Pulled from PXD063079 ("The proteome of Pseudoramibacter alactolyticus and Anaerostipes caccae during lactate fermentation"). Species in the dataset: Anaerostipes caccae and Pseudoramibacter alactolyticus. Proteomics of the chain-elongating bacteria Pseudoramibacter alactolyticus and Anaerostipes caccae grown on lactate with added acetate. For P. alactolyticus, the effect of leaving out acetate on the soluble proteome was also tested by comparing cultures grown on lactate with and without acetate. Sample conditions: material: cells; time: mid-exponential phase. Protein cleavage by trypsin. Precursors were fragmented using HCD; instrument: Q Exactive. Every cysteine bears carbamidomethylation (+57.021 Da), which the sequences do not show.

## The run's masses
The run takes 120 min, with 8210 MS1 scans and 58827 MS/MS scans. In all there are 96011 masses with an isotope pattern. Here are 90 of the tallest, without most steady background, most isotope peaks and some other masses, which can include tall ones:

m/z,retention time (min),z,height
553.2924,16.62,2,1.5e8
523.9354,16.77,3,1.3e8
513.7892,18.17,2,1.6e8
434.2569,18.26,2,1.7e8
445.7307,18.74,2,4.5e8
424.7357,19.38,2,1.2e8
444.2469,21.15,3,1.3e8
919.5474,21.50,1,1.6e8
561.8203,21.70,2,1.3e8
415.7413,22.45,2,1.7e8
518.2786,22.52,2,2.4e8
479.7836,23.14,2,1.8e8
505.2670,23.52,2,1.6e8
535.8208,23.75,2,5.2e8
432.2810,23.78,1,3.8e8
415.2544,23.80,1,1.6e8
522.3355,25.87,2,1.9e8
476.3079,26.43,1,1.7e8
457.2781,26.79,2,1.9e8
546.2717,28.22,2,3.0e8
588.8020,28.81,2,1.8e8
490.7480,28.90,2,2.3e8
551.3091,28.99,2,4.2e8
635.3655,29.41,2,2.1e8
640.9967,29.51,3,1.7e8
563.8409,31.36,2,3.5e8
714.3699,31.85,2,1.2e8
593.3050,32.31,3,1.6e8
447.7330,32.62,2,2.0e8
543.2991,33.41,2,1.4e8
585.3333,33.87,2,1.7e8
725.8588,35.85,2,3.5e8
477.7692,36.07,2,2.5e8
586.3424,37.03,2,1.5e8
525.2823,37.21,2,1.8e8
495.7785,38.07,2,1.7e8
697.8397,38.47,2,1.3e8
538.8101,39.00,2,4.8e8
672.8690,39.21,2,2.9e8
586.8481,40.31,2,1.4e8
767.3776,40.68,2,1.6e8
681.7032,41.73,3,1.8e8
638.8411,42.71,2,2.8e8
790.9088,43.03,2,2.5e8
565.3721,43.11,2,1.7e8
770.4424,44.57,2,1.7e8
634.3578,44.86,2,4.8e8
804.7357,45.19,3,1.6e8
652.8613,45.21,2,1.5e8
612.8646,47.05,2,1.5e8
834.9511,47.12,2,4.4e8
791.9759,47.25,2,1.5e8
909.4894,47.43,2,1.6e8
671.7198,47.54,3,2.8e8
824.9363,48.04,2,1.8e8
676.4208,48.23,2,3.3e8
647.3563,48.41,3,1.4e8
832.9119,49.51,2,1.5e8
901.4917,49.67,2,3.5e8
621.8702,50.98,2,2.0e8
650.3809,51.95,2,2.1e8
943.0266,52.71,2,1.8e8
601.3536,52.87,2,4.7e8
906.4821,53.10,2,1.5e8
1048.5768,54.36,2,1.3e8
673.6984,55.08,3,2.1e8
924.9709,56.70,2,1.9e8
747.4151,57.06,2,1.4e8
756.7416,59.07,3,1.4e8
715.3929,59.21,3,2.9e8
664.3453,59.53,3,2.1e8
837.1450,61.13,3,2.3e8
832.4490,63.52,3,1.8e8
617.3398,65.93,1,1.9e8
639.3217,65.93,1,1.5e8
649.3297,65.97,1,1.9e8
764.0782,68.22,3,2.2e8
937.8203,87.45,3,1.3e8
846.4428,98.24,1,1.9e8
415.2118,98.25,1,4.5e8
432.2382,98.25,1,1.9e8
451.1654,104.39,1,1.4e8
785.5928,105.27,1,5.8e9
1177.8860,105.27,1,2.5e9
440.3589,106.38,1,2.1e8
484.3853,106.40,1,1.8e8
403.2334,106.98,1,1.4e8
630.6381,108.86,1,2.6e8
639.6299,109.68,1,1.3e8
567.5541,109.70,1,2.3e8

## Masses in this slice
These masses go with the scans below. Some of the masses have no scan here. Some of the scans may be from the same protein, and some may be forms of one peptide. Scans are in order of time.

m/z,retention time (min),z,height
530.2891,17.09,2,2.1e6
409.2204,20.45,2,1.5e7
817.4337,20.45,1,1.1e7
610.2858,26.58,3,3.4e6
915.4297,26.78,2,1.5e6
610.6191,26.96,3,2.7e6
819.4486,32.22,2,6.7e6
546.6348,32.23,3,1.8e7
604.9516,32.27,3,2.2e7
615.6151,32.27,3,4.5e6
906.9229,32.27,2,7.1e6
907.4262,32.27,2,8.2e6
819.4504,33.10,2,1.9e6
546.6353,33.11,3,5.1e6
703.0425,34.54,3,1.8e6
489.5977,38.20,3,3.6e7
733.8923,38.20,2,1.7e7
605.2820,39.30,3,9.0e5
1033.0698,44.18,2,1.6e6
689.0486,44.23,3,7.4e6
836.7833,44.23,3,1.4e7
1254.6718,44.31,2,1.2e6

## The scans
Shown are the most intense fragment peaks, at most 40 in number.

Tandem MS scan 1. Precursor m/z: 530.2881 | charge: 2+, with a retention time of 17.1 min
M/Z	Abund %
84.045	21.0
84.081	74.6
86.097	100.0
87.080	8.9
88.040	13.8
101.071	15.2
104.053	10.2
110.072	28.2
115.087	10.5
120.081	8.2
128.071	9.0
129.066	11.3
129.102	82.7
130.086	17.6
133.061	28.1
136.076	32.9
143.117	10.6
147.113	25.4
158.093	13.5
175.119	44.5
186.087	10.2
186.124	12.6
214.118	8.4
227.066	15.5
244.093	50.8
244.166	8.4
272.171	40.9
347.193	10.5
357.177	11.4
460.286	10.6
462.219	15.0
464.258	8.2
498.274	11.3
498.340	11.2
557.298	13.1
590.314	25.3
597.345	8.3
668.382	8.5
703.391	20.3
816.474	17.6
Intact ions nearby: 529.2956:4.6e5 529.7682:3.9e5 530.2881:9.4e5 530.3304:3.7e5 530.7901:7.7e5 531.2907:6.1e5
Suggested sequence: DQLIKDAEK, 99%
What each peak is: {"imm(E-H2O)": 84.045, "imm(K-NH3)": 84.081, "imm(L/I)": 86.097, "a1": 88.040, "imm(Q)": 101.071, "y1-H2O": 129.102, "y1-NH3": 130.086, "y1": 147.113, "b2-NH3": 227.066, "b2": 244.093, "y3": 347.193, "b3": 357.177, "y4": 462.219, "y8-NH3(2+)": 464.258, "y5": 590.314, "y6": 703.391, "y7": 816.474}

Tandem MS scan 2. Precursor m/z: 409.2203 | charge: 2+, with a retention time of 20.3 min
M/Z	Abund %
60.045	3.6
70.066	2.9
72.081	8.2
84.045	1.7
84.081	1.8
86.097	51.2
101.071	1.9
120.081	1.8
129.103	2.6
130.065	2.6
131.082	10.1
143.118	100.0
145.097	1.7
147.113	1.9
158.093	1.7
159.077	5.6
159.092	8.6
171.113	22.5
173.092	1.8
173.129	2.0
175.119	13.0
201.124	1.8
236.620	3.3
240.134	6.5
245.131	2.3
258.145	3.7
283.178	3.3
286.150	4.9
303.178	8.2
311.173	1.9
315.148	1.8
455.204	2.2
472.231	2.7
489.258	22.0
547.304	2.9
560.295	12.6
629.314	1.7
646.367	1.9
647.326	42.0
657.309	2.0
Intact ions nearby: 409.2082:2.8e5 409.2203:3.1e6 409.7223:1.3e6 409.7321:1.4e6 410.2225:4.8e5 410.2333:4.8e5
Suggested sequence: GLSAWQR, 99%
What each peak is: {"imm(S)": 60.045, "imm(Q-NH3)": 84.045, "imm(L/I)": 86.097, "imm(Q)": 101.071, "int. SA-CO": 131.082, "a2": 143.118, "y1-NH3": 158.093, "int. SA": 159.077, "imm(W)": 159.092, "b2": 171.113, "int. LS-CO": 173.129, "y1": 175.119, "int. LS": 201.124, "b3-H2O": 240.134, "b3": 258.145, "y2-NH3": 286.150, "y2": 303.178, "b4-H2O": 311.173, "int. WQ": 315.148, "y3-NH3": 472.231, "y3": 489.258, "y4": 560.295, "y5-H2O": 629.314, "y5": 647.326}

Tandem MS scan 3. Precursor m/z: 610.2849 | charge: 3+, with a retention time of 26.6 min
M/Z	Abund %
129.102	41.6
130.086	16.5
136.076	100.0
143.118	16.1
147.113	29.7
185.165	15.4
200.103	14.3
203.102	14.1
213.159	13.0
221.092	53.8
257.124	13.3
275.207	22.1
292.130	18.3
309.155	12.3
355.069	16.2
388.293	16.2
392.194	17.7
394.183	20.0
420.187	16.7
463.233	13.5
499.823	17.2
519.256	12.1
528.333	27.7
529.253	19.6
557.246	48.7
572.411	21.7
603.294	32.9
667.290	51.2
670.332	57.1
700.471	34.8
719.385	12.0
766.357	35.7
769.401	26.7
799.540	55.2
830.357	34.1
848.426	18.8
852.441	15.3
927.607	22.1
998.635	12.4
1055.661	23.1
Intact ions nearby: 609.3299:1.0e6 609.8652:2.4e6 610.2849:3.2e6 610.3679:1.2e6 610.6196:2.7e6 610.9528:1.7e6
Suggested sequence: ANAHYIVTEYGM[Oxidation]ANMK, 99%
What each peak is: {"y1-H2O": 129.102, "y1-NH3": 130.086, "imm(Y)": 136.076, "y1": 147.113, "int. IV-CO": 185.165, "int. IV": 213.159, "b3": 257.124, "y3": 392.194, "b4": 394.183, "y4": 463.233, "a5": 529.253, "b5": 557.246, "y6-CH4SO": 603.294, "y6": 667.290, "b6": 670.332, "y7-CH4SO": 766.357, "b7": 769.401, "y7": 830.357, "b8-H2O": 852.441}
Probably co-isolated: YGAQVQALLKK/2 at m/z 609.87, with b2 221.092, y2 275.207, b3 292.130, y3 388.293, b4 420.187, b5 519.256, y5 572.411, y6 700.471, y7 799.540, y9 998.635, y10 1055.661

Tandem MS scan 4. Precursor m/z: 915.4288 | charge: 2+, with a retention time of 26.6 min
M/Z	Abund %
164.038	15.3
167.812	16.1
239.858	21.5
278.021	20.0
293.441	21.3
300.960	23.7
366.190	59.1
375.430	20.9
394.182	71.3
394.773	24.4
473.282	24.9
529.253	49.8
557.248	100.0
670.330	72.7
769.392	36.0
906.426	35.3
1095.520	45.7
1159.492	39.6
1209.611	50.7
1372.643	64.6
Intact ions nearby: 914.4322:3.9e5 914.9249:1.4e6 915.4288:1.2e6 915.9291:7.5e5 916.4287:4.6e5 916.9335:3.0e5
Suggested sequence: ANAHYIVTEYGM[Oxidation]ANMK via the M+1 peak, 45% or ANAHYIVTEYGMANM[Oxidation]K via the M+1 peak, 35% or none of these, 20%
What each peak is, assuming the first: {"a4": 366.190, "b4": 394.182, "a5": 529.253, "b5": 557.248, "b6": 670.330, "b7": 769.392, "y10": 1159.492}

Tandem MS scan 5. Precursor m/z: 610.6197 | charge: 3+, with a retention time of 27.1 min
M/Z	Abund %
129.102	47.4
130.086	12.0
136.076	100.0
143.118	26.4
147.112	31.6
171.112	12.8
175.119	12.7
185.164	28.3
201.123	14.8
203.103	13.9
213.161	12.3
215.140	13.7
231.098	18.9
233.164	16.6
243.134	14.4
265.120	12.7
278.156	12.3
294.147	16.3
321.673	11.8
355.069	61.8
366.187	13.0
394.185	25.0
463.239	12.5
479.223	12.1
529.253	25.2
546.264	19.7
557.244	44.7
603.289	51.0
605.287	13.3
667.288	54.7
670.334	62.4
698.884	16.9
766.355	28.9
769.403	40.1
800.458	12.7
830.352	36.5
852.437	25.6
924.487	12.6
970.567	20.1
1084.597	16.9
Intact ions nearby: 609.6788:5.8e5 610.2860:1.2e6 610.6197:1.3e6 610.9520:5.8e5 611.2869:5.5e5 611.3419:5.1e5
Suggested sequence: ANAHYIVTEYGMANM[Oxidation]K via the M+1 peak, 75% or ANAHYIVTEYGM[Oxidation]ANMK via the M+1 peak, 25%
What each peak is, assuming the first: {"y1-H2O": 129.102, "y1-NH3": 130.086, "imm(Y)": 136.076, "y1": 147.112, "int. IV-CO": 185.164, "int. VT": 201.123, "int. TE-CO": 203.103, "int. IV": 213.161, "int. TE": 231.098, "y2": 294.147, "a4": 366.187, "b4": 394.185, "y4": 479.223, "a5": 529.253, "b5": 557.244, "y6-CH4SO": 603.289, "y6": 667.288, "b6": 670.334, "y7-CH4SO": 766.355, "b7": 769.403, "y7": 830.352, "b8-H2O": 852.437}

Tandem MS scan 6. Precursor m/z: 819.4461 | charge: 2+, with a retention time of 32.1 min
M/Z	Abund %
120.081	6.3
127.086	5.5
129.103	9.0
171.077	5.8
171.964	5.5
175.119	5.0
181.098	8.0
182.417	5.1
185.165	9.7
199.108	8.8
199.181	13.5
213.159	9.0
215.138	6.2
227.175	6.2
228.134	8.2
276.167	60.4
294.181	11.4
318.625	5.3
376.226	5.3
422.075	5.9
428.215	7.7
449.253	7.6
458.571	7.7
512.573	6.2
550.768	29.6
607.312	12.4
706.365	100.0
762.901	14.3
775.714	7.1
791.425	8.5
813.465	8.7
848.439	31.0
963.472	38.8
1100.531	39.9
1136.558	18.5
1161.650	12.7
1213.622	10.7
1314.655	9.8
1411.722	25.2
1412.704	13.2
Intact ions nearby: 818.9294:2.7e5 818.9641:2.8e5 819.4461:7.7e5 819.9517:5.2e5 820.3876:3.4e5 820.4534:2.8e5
Suggested sequence: ILPTLHN[Deamidated]GSIVTDTR, 99%
What each peak is: {"y1": 175.119, "int. PT-H2O": 181.098, "int. IV-CO": 185.165, "int. PT": 199.108, "a2": 199.181, "int. IV": 213.159, "int. TL": 215.138, "b2": 227.175, "y2": 276.167, "int. PTLH": 449.253, "y10(2+)": 550.768, "y11(2+)": 607.312, "y13(2+)": 706.365, "y14(2+)": 762.901, "y7": 791.425, "y8": 848.439, "y9": 963.472, "y10": 1100.531, "y11": 1213.622, "y12": 1314.655, "y13": 1411.722}

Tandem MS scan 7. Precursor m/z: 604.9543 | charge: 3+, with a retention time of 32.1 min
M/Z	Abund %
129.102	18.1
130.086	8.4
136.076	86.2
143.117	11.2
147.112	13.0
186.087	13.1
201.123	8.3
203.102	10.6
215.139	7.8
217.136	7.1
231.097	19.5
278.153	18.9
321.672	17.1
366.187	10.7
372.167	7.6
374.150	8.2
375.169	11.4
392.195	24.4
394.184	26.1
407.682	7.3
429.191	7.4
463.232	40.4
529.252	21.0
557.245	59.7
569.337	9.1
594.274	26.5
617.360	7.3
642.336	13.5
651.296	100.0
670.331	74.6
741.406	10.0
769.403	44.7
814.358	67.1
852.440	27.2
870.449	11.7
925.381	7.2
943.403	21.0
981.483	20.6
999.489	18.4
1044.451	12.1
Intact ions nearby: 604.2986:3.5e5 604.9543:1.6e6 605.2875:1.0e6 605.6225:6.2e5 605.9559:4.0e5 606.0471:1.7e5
Relative to scan 3, this peptide measures about 15.99 Da lighter. Shared peaks include that scan's b4, b5, b6, b7, y1, y3 and y4. Moved by the same mass: that scan's y6 to 651.296, y7 to 814.358.
Suggested sequence: ANAHYIVTEYGMANMK, 99%
What each peak is: {"y1-H2O": 129.102, "y1-NH3": 130.086, "imm(Y)": 136.076, "y1": 147.112, "b2": 186.087, "int. VT": 201.123, "int. TE-CO": 203.102, "int. TE": 231.097, "y2": 278.153, "a4": 366.187, "int. AHY": 372.167, "int. GMAN": 374.150, "y3-NH3": 375.169, "y3": 392.195, "b4": 394.184, "y7(2+)": 407.682, "y4": 463.232, "a5": 529.252, "b5": 557.245, "y5": 594.274, "a6": 642.336, "y6": 651.296, "b6": 670.331, "a7": 741.406, "b7": 769.403, "y7": 814.358, "b8-H2O": 852.440, "b8": 870.449, "y8-H2O": 925.381, "y8": 943.403, "b9-H2O": 981.483, "b9": 999.489, "y9": 1044.451}

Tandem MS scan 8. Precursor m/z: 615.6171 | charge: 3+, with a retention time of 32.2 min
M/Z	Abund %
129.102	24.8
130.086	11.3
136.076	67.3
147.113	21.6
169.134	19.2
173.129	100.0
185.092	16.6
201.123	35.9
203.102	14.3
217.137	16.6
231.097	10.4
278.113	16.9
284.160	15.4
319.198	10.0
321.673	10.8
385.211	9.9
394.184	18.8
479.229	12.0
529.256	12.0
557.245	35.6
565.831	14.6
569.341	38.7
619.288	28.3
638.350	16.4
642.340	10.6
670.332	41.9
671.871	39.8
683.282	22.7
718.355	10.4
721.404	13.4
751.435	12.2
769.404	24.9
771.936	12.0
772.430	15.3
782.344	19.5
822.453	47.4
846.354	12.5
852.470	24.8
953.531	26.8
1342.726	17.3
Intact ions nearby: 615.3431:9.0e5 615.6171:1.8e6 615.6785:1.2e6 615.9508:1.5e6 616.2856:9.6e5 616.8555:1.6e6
Relative to scan 3, this peptide measures about 16.00 Da heavier. Recurring here: scan 3's b4, b5, b6, b7 and y1. Moved by the same mass: scan 3's y4 to 479.229, y6 to 683.282, y7 to 846.354.
Suggested sequence: ANAHYIVTEYGM[Oxidation]ANM[Oxidation]K, 99%
What each peak is: {"y1-H2O": 129.102, "y1-NH3": 130.086, "imm(Y)": 136.076, "y1": 147.113, "b7(2+)": 385.211, "b4": 394.184, "y4": 479.229, "a5": 529.256, "b5": 557.245, "y6-CH4SO": 619.288, "a6": 642.340, "b6": 670.332, "y6": 683.282, "b7": 769.404, "y7": 846.354}

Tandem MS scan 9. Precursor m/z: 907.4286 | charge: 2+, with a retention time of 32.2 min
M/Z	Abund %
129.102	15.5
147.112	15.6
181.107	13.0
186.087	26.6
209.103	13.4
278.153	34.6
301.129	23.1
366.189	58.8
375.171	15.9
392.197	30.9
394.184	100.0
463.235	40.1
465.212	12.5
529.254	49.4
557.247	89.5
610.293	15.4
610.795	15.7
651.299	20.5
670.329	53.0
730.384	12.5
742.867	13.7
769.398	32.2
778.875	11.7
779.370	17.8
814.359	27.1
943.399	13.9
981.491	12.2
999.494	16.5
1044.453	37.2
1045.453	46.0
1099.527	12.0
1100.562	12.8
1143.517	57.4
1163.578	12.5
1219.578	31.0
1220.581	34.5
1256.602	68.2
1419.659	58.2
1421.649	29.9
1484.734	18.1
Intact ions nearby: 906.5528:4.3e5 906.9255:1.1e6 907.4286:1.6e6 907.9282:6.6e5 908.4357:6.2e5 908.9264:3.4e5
Suggested sequence: ANAHYIVTEYGMANMK via the M+1 peak, 99%
What each peak is: {"y1-H2O": 129.102, "y1": 147.112, "int. AH-CO": 181.107, "b2": 186.087, "int. AH": 209.103, "y2": 278.153, "int. HY": 301.129, "a4": 366.189, "y3-NH3": 375.171, "y3": 392.197, "b4": 394.184, "y4": 463.235, "a5": 529.254, "b5": 557.247, "b11(2+)": 610.293, "b11(2+) M+1": 610.795, "y6": 651.299, "b6": 670.329, "b7": 769.398, "y13(2+)": 778.875, "y7": 814.359, "y8": 943.399, "b9-H2O": 981.491, "b9": 999.494, "y9": 1044.453, "y9 M+1": 1045.453, "y10": 1143.517, "b11": 1219.578, "b11 M+1": 1220.581, "y11": 1256.602, "y12": 1419.659, "b13": 1421.649}

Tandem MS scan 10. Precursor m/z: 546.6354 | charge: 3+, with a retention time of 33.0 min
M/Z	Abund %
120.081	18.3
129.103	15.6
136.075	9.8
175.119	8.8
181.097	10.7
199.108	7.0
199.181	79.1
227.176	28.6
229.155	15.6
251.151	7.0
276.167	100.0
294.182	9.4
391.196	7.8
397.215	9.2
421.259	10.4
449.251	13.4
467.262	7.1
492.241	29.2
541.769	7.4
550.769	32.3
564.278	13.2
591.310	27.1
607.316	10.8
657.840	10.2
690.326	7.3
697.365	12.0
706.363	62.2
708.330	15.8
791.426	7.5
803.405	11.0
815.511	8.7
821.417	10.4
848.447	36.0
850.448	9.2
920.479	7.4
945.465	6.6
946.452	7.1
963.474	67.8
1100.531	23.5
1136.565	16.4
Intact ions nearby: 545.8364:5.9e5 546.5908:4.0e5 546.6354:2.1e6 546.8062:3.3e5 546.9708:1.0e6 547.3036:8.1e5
Same neutral mass as scan 6, in a different charge state. The peaks in common include scan 6's y2, y7, y8, y9, y10, y10(2+), y11(2+) and y13(2+).
Suggested sequence: ILPTLHN[Deamidated]GSIVTDTR, 99%
What each peak is: {"y1": 175.119, "int. PT-H2O": 181.097, "int. PT": 199.108, "a2": 199.181, "b2": 227.176, "int. LH": 251.151, "y2": 276.167, "y3": 391.196, "int. PTLH": 449.251, "y4": 492.241, "y10-H2O(2+)": 541.769, "y10(2+)": 550.769, "int. PTLHN[Deamidated]": 564.278, "y5": 591.310, "y11(2+)": 607.316, "y12(2+)": 657.840, "y13(2+)": 706.363, "y7": 791.426, "y8": 848.447, "y9-H2O": 945.465, "y9-NH3": 946.452, "y9": 963.474, "y10": 1100.531}

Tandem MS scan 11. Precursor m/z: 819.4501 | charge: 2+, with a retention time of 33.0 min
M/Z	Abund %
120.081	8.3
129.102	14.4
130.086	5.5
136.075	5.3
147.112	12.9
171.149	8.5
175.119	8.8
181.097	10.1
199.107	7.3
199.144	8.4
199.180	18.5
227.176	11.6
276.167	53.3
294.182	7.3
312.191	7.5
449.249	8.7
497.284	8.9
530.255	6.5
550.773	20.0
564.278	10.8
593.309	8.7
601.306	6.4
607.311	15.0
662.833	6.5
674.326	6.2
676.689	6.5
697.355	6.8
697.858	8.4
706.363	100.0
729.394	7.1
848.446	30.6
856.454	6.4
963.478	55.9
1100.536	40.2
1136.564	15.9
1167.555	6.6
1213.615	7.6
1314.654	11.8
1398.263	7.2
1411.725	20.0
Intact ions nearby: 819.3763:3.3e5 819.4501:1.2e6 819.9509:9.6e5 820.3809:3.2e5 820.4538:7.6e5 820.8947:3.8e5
The same neutral mass as scan 10, at another charge and at about the same time. The peaks in common include scan 10's y1, y2, y8, y9, y10, y10(2+), y11(2+) and y13(2+).
Suggested sequence: ILPTLHN[Deamidated]GSIVTDTR, 99%
What each peak is: {"y1": 175.119, "int. PT-H2O": 181.097, "int. PT": 199.107, "a2": 199.180, "b2": 227.176, "y2": 276.167, "int. LPT-H2O": 294.182, "int. LPT": 312.191, "int. PTLH": 449.249, "y10(2+)": 550.773, "int. PTLHN[Deamidated]": 564.278, "y11(2+)": 607.311, "y13-H2O(2+)": 697.355, "y13-NH3(2+)": 697.858, "y13(2+)": 706.363, "y8": 848.446, "y9": 963.478, "y10": 1100.536, "y11": 1213.615, "y12": 1314.654, "y13": 1411.725}

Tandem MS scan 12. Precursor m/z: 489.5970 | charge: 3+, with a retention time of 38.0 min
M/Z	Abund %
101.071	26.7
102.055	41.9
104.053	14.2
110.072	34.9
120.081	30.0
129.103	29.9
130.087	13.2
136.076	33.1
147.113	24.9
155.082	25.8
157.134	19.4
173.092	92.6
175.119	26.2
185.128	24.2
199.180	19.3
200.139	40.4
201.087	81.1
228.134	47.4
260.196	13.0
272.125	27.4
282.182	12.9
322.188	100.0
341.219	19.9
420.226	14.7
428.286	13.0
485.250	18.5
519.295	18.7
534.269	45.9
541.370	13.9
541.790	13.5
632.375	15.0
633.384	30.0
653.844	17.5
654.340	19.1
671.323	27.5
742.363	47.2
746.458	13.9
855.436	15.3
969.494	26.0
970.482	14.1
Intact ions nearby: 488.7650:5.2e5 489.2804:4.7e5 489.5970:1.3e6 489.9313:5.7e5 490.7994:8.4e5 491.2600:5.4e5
Suggested sequence: AEALINIAHPDFR, 99%
What each peak is: {"imm(E)": 102.055, "imm(H)": 110.072, "imm(F)": 120.081, "int. AL-CO": 157.134, "a2": 173.092, "y1": 175.119, "int. AL": 185.128, "int. IN-CO": 200.139, "b2": 201.087, "int. IN": 228.134, "b3": 272.125, "y2": 322.188, "int. LIN": 341.219, "y8(2+)": 485.250, "y4": 534.269, "y9(2+)": 541.790, "y5": 671.323, "y6": 742.363, "y8": 969.494}

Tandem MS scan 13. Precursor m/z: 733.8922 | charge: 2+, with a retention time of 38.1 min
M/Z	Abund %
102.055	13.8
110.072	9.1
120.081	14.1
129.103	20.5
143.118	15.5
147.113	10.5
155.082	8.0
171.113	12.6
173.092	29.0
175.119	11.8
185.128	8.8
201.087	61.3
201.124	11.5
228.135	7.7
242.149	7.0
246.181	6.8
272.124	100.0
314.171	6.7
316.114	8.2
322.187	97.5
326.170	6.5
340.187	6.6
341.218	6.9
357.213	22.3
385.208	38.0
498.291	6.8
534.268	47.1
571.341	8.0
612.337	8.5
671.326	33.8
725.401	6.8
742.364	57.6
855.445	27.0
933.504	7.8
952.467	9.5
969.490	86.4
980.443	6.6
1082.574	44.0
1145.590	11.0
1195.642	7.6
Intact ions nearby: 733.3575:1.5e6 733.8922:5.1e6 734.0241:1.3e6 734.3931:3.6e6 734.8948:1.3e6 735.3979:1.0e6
The same neutral mass as scan 12, at another charge and at about the same time. Recurring here: scan 12's b2, b3, y1, y2, y4, y5, y6 and y8.
Suggested sequence: AEALINIAHPDFR, 99%
What each peak is: {"imm(E)": 102.055, "imm(H)": 110.072, "imm(F)": 120.081, "a2": 173.092, "y1": 175.119, "int. AL": 185.128, "b2": 201.087, "int. IN": 228.135, "b3": 272.124, "int. EAL": 314.171, "y2": 322.187, "int. LIN": 341.218, "a4": 357.213, "b4": 385.208, "b5": 498.291, "y4": 534.268, "b6": 612.337, "y5": 671.326, "y6": 742.364, "y7": 855.445, "y8-NH3": 952.467, "y8": 969.490, "y9": 1082.574, "b11": 1145.590}

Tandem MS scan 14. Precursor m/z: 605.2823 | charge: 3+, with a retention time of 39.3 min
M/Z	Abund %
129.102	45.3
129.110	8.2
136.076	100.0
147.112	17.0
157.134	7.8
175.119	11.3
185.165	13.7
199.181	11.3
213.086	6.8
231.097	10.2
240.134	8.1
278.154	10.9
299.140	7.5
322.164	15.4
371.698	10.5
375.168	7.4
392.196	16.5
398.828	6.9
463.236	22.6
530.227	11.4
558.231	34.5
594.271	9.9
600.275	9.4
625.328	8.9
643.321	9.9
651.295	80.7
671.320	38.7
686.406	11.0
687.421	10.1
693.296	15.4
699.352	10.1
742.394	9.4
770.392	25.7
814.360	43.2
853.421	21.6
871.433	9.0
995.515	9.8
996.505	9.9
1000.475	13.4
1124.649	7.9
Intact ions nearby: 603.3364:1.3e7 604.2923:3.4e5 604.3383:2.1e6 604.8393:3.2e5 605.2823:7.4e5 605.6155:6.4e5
Against scan 7, the neutral mass is about 0.98 Da heavier. Shared peaks include scan 7's y1, y2, y3, y4, y5, y6 and y7. Moved by the same mass: that scan's b5 to 558.231, b6 to 671.320, b7 to 770.392, b8 to 871.433, b9 to 1000.475.
Suggested sequence: AN[Deamidated]AHYIVTEYGMANMK, 95%
What each peak is: {"y1-H2O": 129.102, "imm(Y)": 136.076, "y1": 147.112, "int. TE-H2O": 213.086, "int. TE": 231.097, "y2": 278.154, "y3-NH3": 375.168, "y3": 392.196, "y4": 463.236, "b5": 558.231, "y5": 594.271, "a6": 643.321, "y6": 651.295, "b6": 671.320, "a7": 742.394, "b7": 770.392, "y7": 814.360, "b8-H2O": 853.421, "b8": 871.433, "b9": 1000.475}

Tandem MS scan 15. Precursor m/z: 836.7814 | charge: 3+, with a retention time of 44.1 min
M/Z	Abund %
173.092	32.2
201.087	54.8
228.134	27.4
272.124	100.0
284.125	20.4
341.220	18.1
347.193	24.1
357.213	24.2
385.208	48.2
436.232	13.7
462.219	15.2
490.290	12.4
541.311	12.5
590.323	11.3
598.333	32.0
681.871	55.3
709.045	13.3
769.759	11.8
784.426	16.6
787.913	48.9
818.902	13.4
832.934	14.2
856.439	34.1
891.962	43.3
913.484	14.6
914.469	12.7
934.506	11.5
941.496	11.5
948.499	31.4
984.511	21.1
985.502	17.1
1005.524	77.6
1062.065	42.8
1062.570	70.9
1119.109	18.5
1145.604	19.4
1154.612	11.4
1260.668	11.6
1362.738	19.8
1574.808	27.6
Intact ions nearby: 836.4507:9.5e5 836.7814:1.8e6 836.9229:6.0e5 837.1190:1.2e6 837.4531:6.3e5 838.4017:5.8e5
Suggested sequence: AEALINIAHPDFRDQLIKDAEK via the M+1 peak, 98%
What each peak is: {"a2": 173.092, "b2": 201.087, "int. IN": 228.134, "b3": 272.124, "int. LIN": 341.220, "y3": 347.193, "a4": 357.213, "b4": 385.208, "int. NIAH": 436.232, "y4": 462.219, "y11(2+)": 681.871, "y20(3+)": 769.759, "y13(2+)": 787.913, "y14(2+)": 856.439, "y15(2+)": 891.962, "y16(2+)": 948.499, "y17(2+)": 1005.524, "y18(2+)": 1062.065, "y18(2+) M+1": 1062.570, "b11": 1145.604, "y11": 1362.738, "y13": 1574.808}

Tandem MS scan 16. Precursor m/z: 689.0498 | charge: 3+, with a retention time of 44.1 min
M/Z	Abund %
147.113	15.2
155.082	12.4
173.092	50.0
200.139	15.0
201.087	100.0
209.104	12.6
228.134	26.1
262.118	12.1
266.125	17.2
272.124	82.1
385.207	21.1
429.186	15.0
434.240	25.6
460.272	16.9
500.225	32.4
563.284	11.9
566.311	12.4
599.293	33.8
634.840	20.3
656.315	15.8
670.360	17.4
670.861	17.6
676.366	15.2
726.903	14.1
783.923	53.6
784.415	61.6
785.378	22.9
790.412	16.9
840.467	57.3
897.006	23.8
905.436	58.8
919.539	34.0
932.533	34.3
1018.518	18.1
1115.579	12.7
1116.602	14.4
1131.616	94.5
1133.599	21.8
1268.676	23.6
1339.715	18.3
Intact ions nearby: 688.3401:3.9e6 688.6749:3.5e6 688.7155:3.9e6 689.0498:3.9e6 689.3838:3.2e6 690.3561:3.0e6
Suggested sequence: AEALINIAHPDFRDQLIK via the M+1 peak, 99%
What each peak is: {"y1": 147.113, "a2": 173.092, "int. IN-CO": 200.139, "b2": 201.087, "int. AH": 209.104, "int. IN": 228.134, "b3": 272.124, "b4": 385.207, "y7(2+)": 460.272, "y9(2+)": 566.311, "y10(2+)": 634.840, "y11(2+)": 670.360, "y11(2+) M+1": 670.861, "y12(2+)": 726.903, "y13(2+)": 783.923, "y14(2+)": 840.467, "y15(2+)": 897.006, "y7": 919.539, "y16(2+)": 932.533, "y9": 1131.616, "y10": 1268.676, "y11": 1339.715}

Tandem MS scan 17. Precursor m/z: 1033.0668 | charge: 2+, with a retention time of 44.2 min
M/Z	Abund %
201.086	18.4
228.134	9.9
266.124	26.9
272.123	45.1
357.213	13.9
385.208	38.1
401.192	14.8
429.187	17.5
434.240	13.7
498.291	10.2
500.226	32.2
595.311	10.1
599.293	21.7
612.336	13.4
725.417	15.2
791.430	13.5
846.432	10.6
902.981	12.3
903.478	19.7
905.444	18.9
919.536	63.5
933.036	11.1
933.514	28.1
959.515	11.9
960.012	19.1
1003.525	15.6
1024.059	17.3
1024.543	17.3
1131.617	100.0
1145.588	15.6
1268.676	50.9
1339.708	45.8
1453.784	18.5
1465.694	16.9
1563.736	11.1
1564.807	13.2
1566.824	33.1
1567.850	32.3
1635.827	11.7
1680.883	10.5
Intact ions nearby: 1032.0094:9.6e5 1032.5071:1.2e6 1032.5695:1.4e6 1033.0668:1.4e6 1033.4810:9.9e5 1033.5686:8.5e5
Suggested sequence: AEALINIAHPDFRDQLIK via the M+1 peak, 99%
What each peak is: {"b2": 201.086, "int. IN": 228.134, "b3": 272.123, "a4": 357.213, "b4": 385.208, "b5": 498.291, "b6-NH3": 595.311, "b6": 612.336, "b7": 725.417, "b15(2+)": 846.432, "b16(2+)": 902.981, "b16(2+) M+1": 903.478, "y7": 919.536, "b9": 933.514, "b17(2+)": 959.515, "b17(2+) M+1": 960.012, "p-NH3(2+)": 1024.059, "y9": 1131.617, "b11": 1145.588, "y10": 1268.676, "y11": 1339.708, "y13": 1566.824}

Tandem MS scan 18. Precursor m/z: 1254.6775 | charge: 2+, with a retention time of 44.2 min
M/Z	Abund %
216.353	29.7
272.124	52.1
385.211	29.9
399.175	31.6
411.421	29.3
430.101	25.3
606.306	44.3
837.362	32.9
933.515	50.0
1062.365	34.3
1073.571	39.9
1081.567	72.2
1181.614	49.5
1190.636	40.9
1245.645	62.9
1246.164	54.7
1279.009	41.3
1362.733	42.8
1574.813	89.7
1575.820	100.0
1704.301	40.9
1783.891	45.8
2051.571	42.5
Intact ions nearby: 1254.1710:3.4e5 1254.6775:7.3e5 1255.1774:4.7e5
Suggested sequence: AEALINIAHPDFRDQLIKDAEK via the M+1 peak, 50% or none of these, 50%
What each peak is: {"b3": 272.124, "b4": 385.211, "b9": 933.515, "p-NH3(2+)": 1245.645, "y11": 1362.733, "y13": 1574.813, "y13 M+1": 1575.820}

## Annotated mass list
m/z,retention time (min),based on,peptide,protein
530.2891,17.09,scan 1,DQLIKDAEK,ANACAC_01149
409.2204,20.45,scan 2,GLSAWQR,ANACAC_01149
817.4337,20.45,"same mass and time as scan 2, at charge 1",GLSAWQR,ANACAC_01149
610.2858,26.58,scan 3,ANAHYIVTEYGM[Oxidation]ANMK,ANACAC_01149
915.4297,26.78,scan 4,ANAHYIVTEYGM[Oxidation]ANMK via the M+1 peak (only a guess),"ANACAC_01149, if the peptide is right"
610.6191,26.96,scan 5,ANAHYIVTEYGMANM[Oxidation]K via the M+1 peak (site uncertain),ANACAC_01149
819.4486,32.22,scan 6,ILPTLHN[Deamidated]GSIVTDTR,ANACAC_01149
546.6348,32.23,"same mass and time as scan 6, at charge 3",ILPTLHN[Deamidated]GSIVTDTR,ANACAC_01149
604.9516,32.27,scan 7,ANAHYIVTEYGMANMK,ANACAC_01149
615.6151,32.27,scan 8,ANAHYIVTEYGM[Oxidation]ANM[Oxidation]K,ANACAC_01149
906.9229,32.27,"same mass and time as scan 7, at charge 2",ANAHYIVTEYGMANMK,ANACAC_01149
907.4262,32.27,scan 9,ANAHYIVTEYGMANMK via the M+1 peak,ANACAC_01149
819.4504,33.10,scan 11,ILPTLHN[Deamidated]GSIVTDTR,ANACAC_01149
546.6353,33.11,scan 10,ILPTLHN[Deamidated]GSIVTDTR,ANACAC_01149
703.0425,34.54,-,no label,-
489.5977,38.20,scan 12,AEALINIAHPDFR,ANACAC_01149
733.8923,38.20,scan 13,AEALINIAHPDFR,ANACAC_01149
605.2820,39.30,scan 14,AN[Deamidated]AHYIVTEYGMANMK,ANACAC_01149
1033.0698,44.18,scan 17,AEALINIAHPDFRDQLIK via the M+1 peak,ANACAC_01149
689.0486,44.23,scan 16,AEALINIAHPDFRDQLIK via the M+1 peak,ANACAC_01149
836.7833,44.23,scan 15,AEALINIAHPDFRDQLIKDAEK via the M+1 peak,ANACAC_01149
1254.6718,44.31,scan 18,AEALINIAHPDFRDQLIKDAEK via the M+1 peak (uncertain),"ANACAC_01149, if the peptide is right"

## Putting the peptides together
- Scans 1, 2, 3, 5, 6, 7, 8, 9, 10, 11, 12, 13, 14, 15, 16 and 17: 7 peptides of Butyryl-CoA:acetate CoA-transferase (ANACAC_01149, B0MC58, Anaerostipes caccae). These scans cover residues 378-437 of its 446 residues. Scans 4 and 18 may belong here too.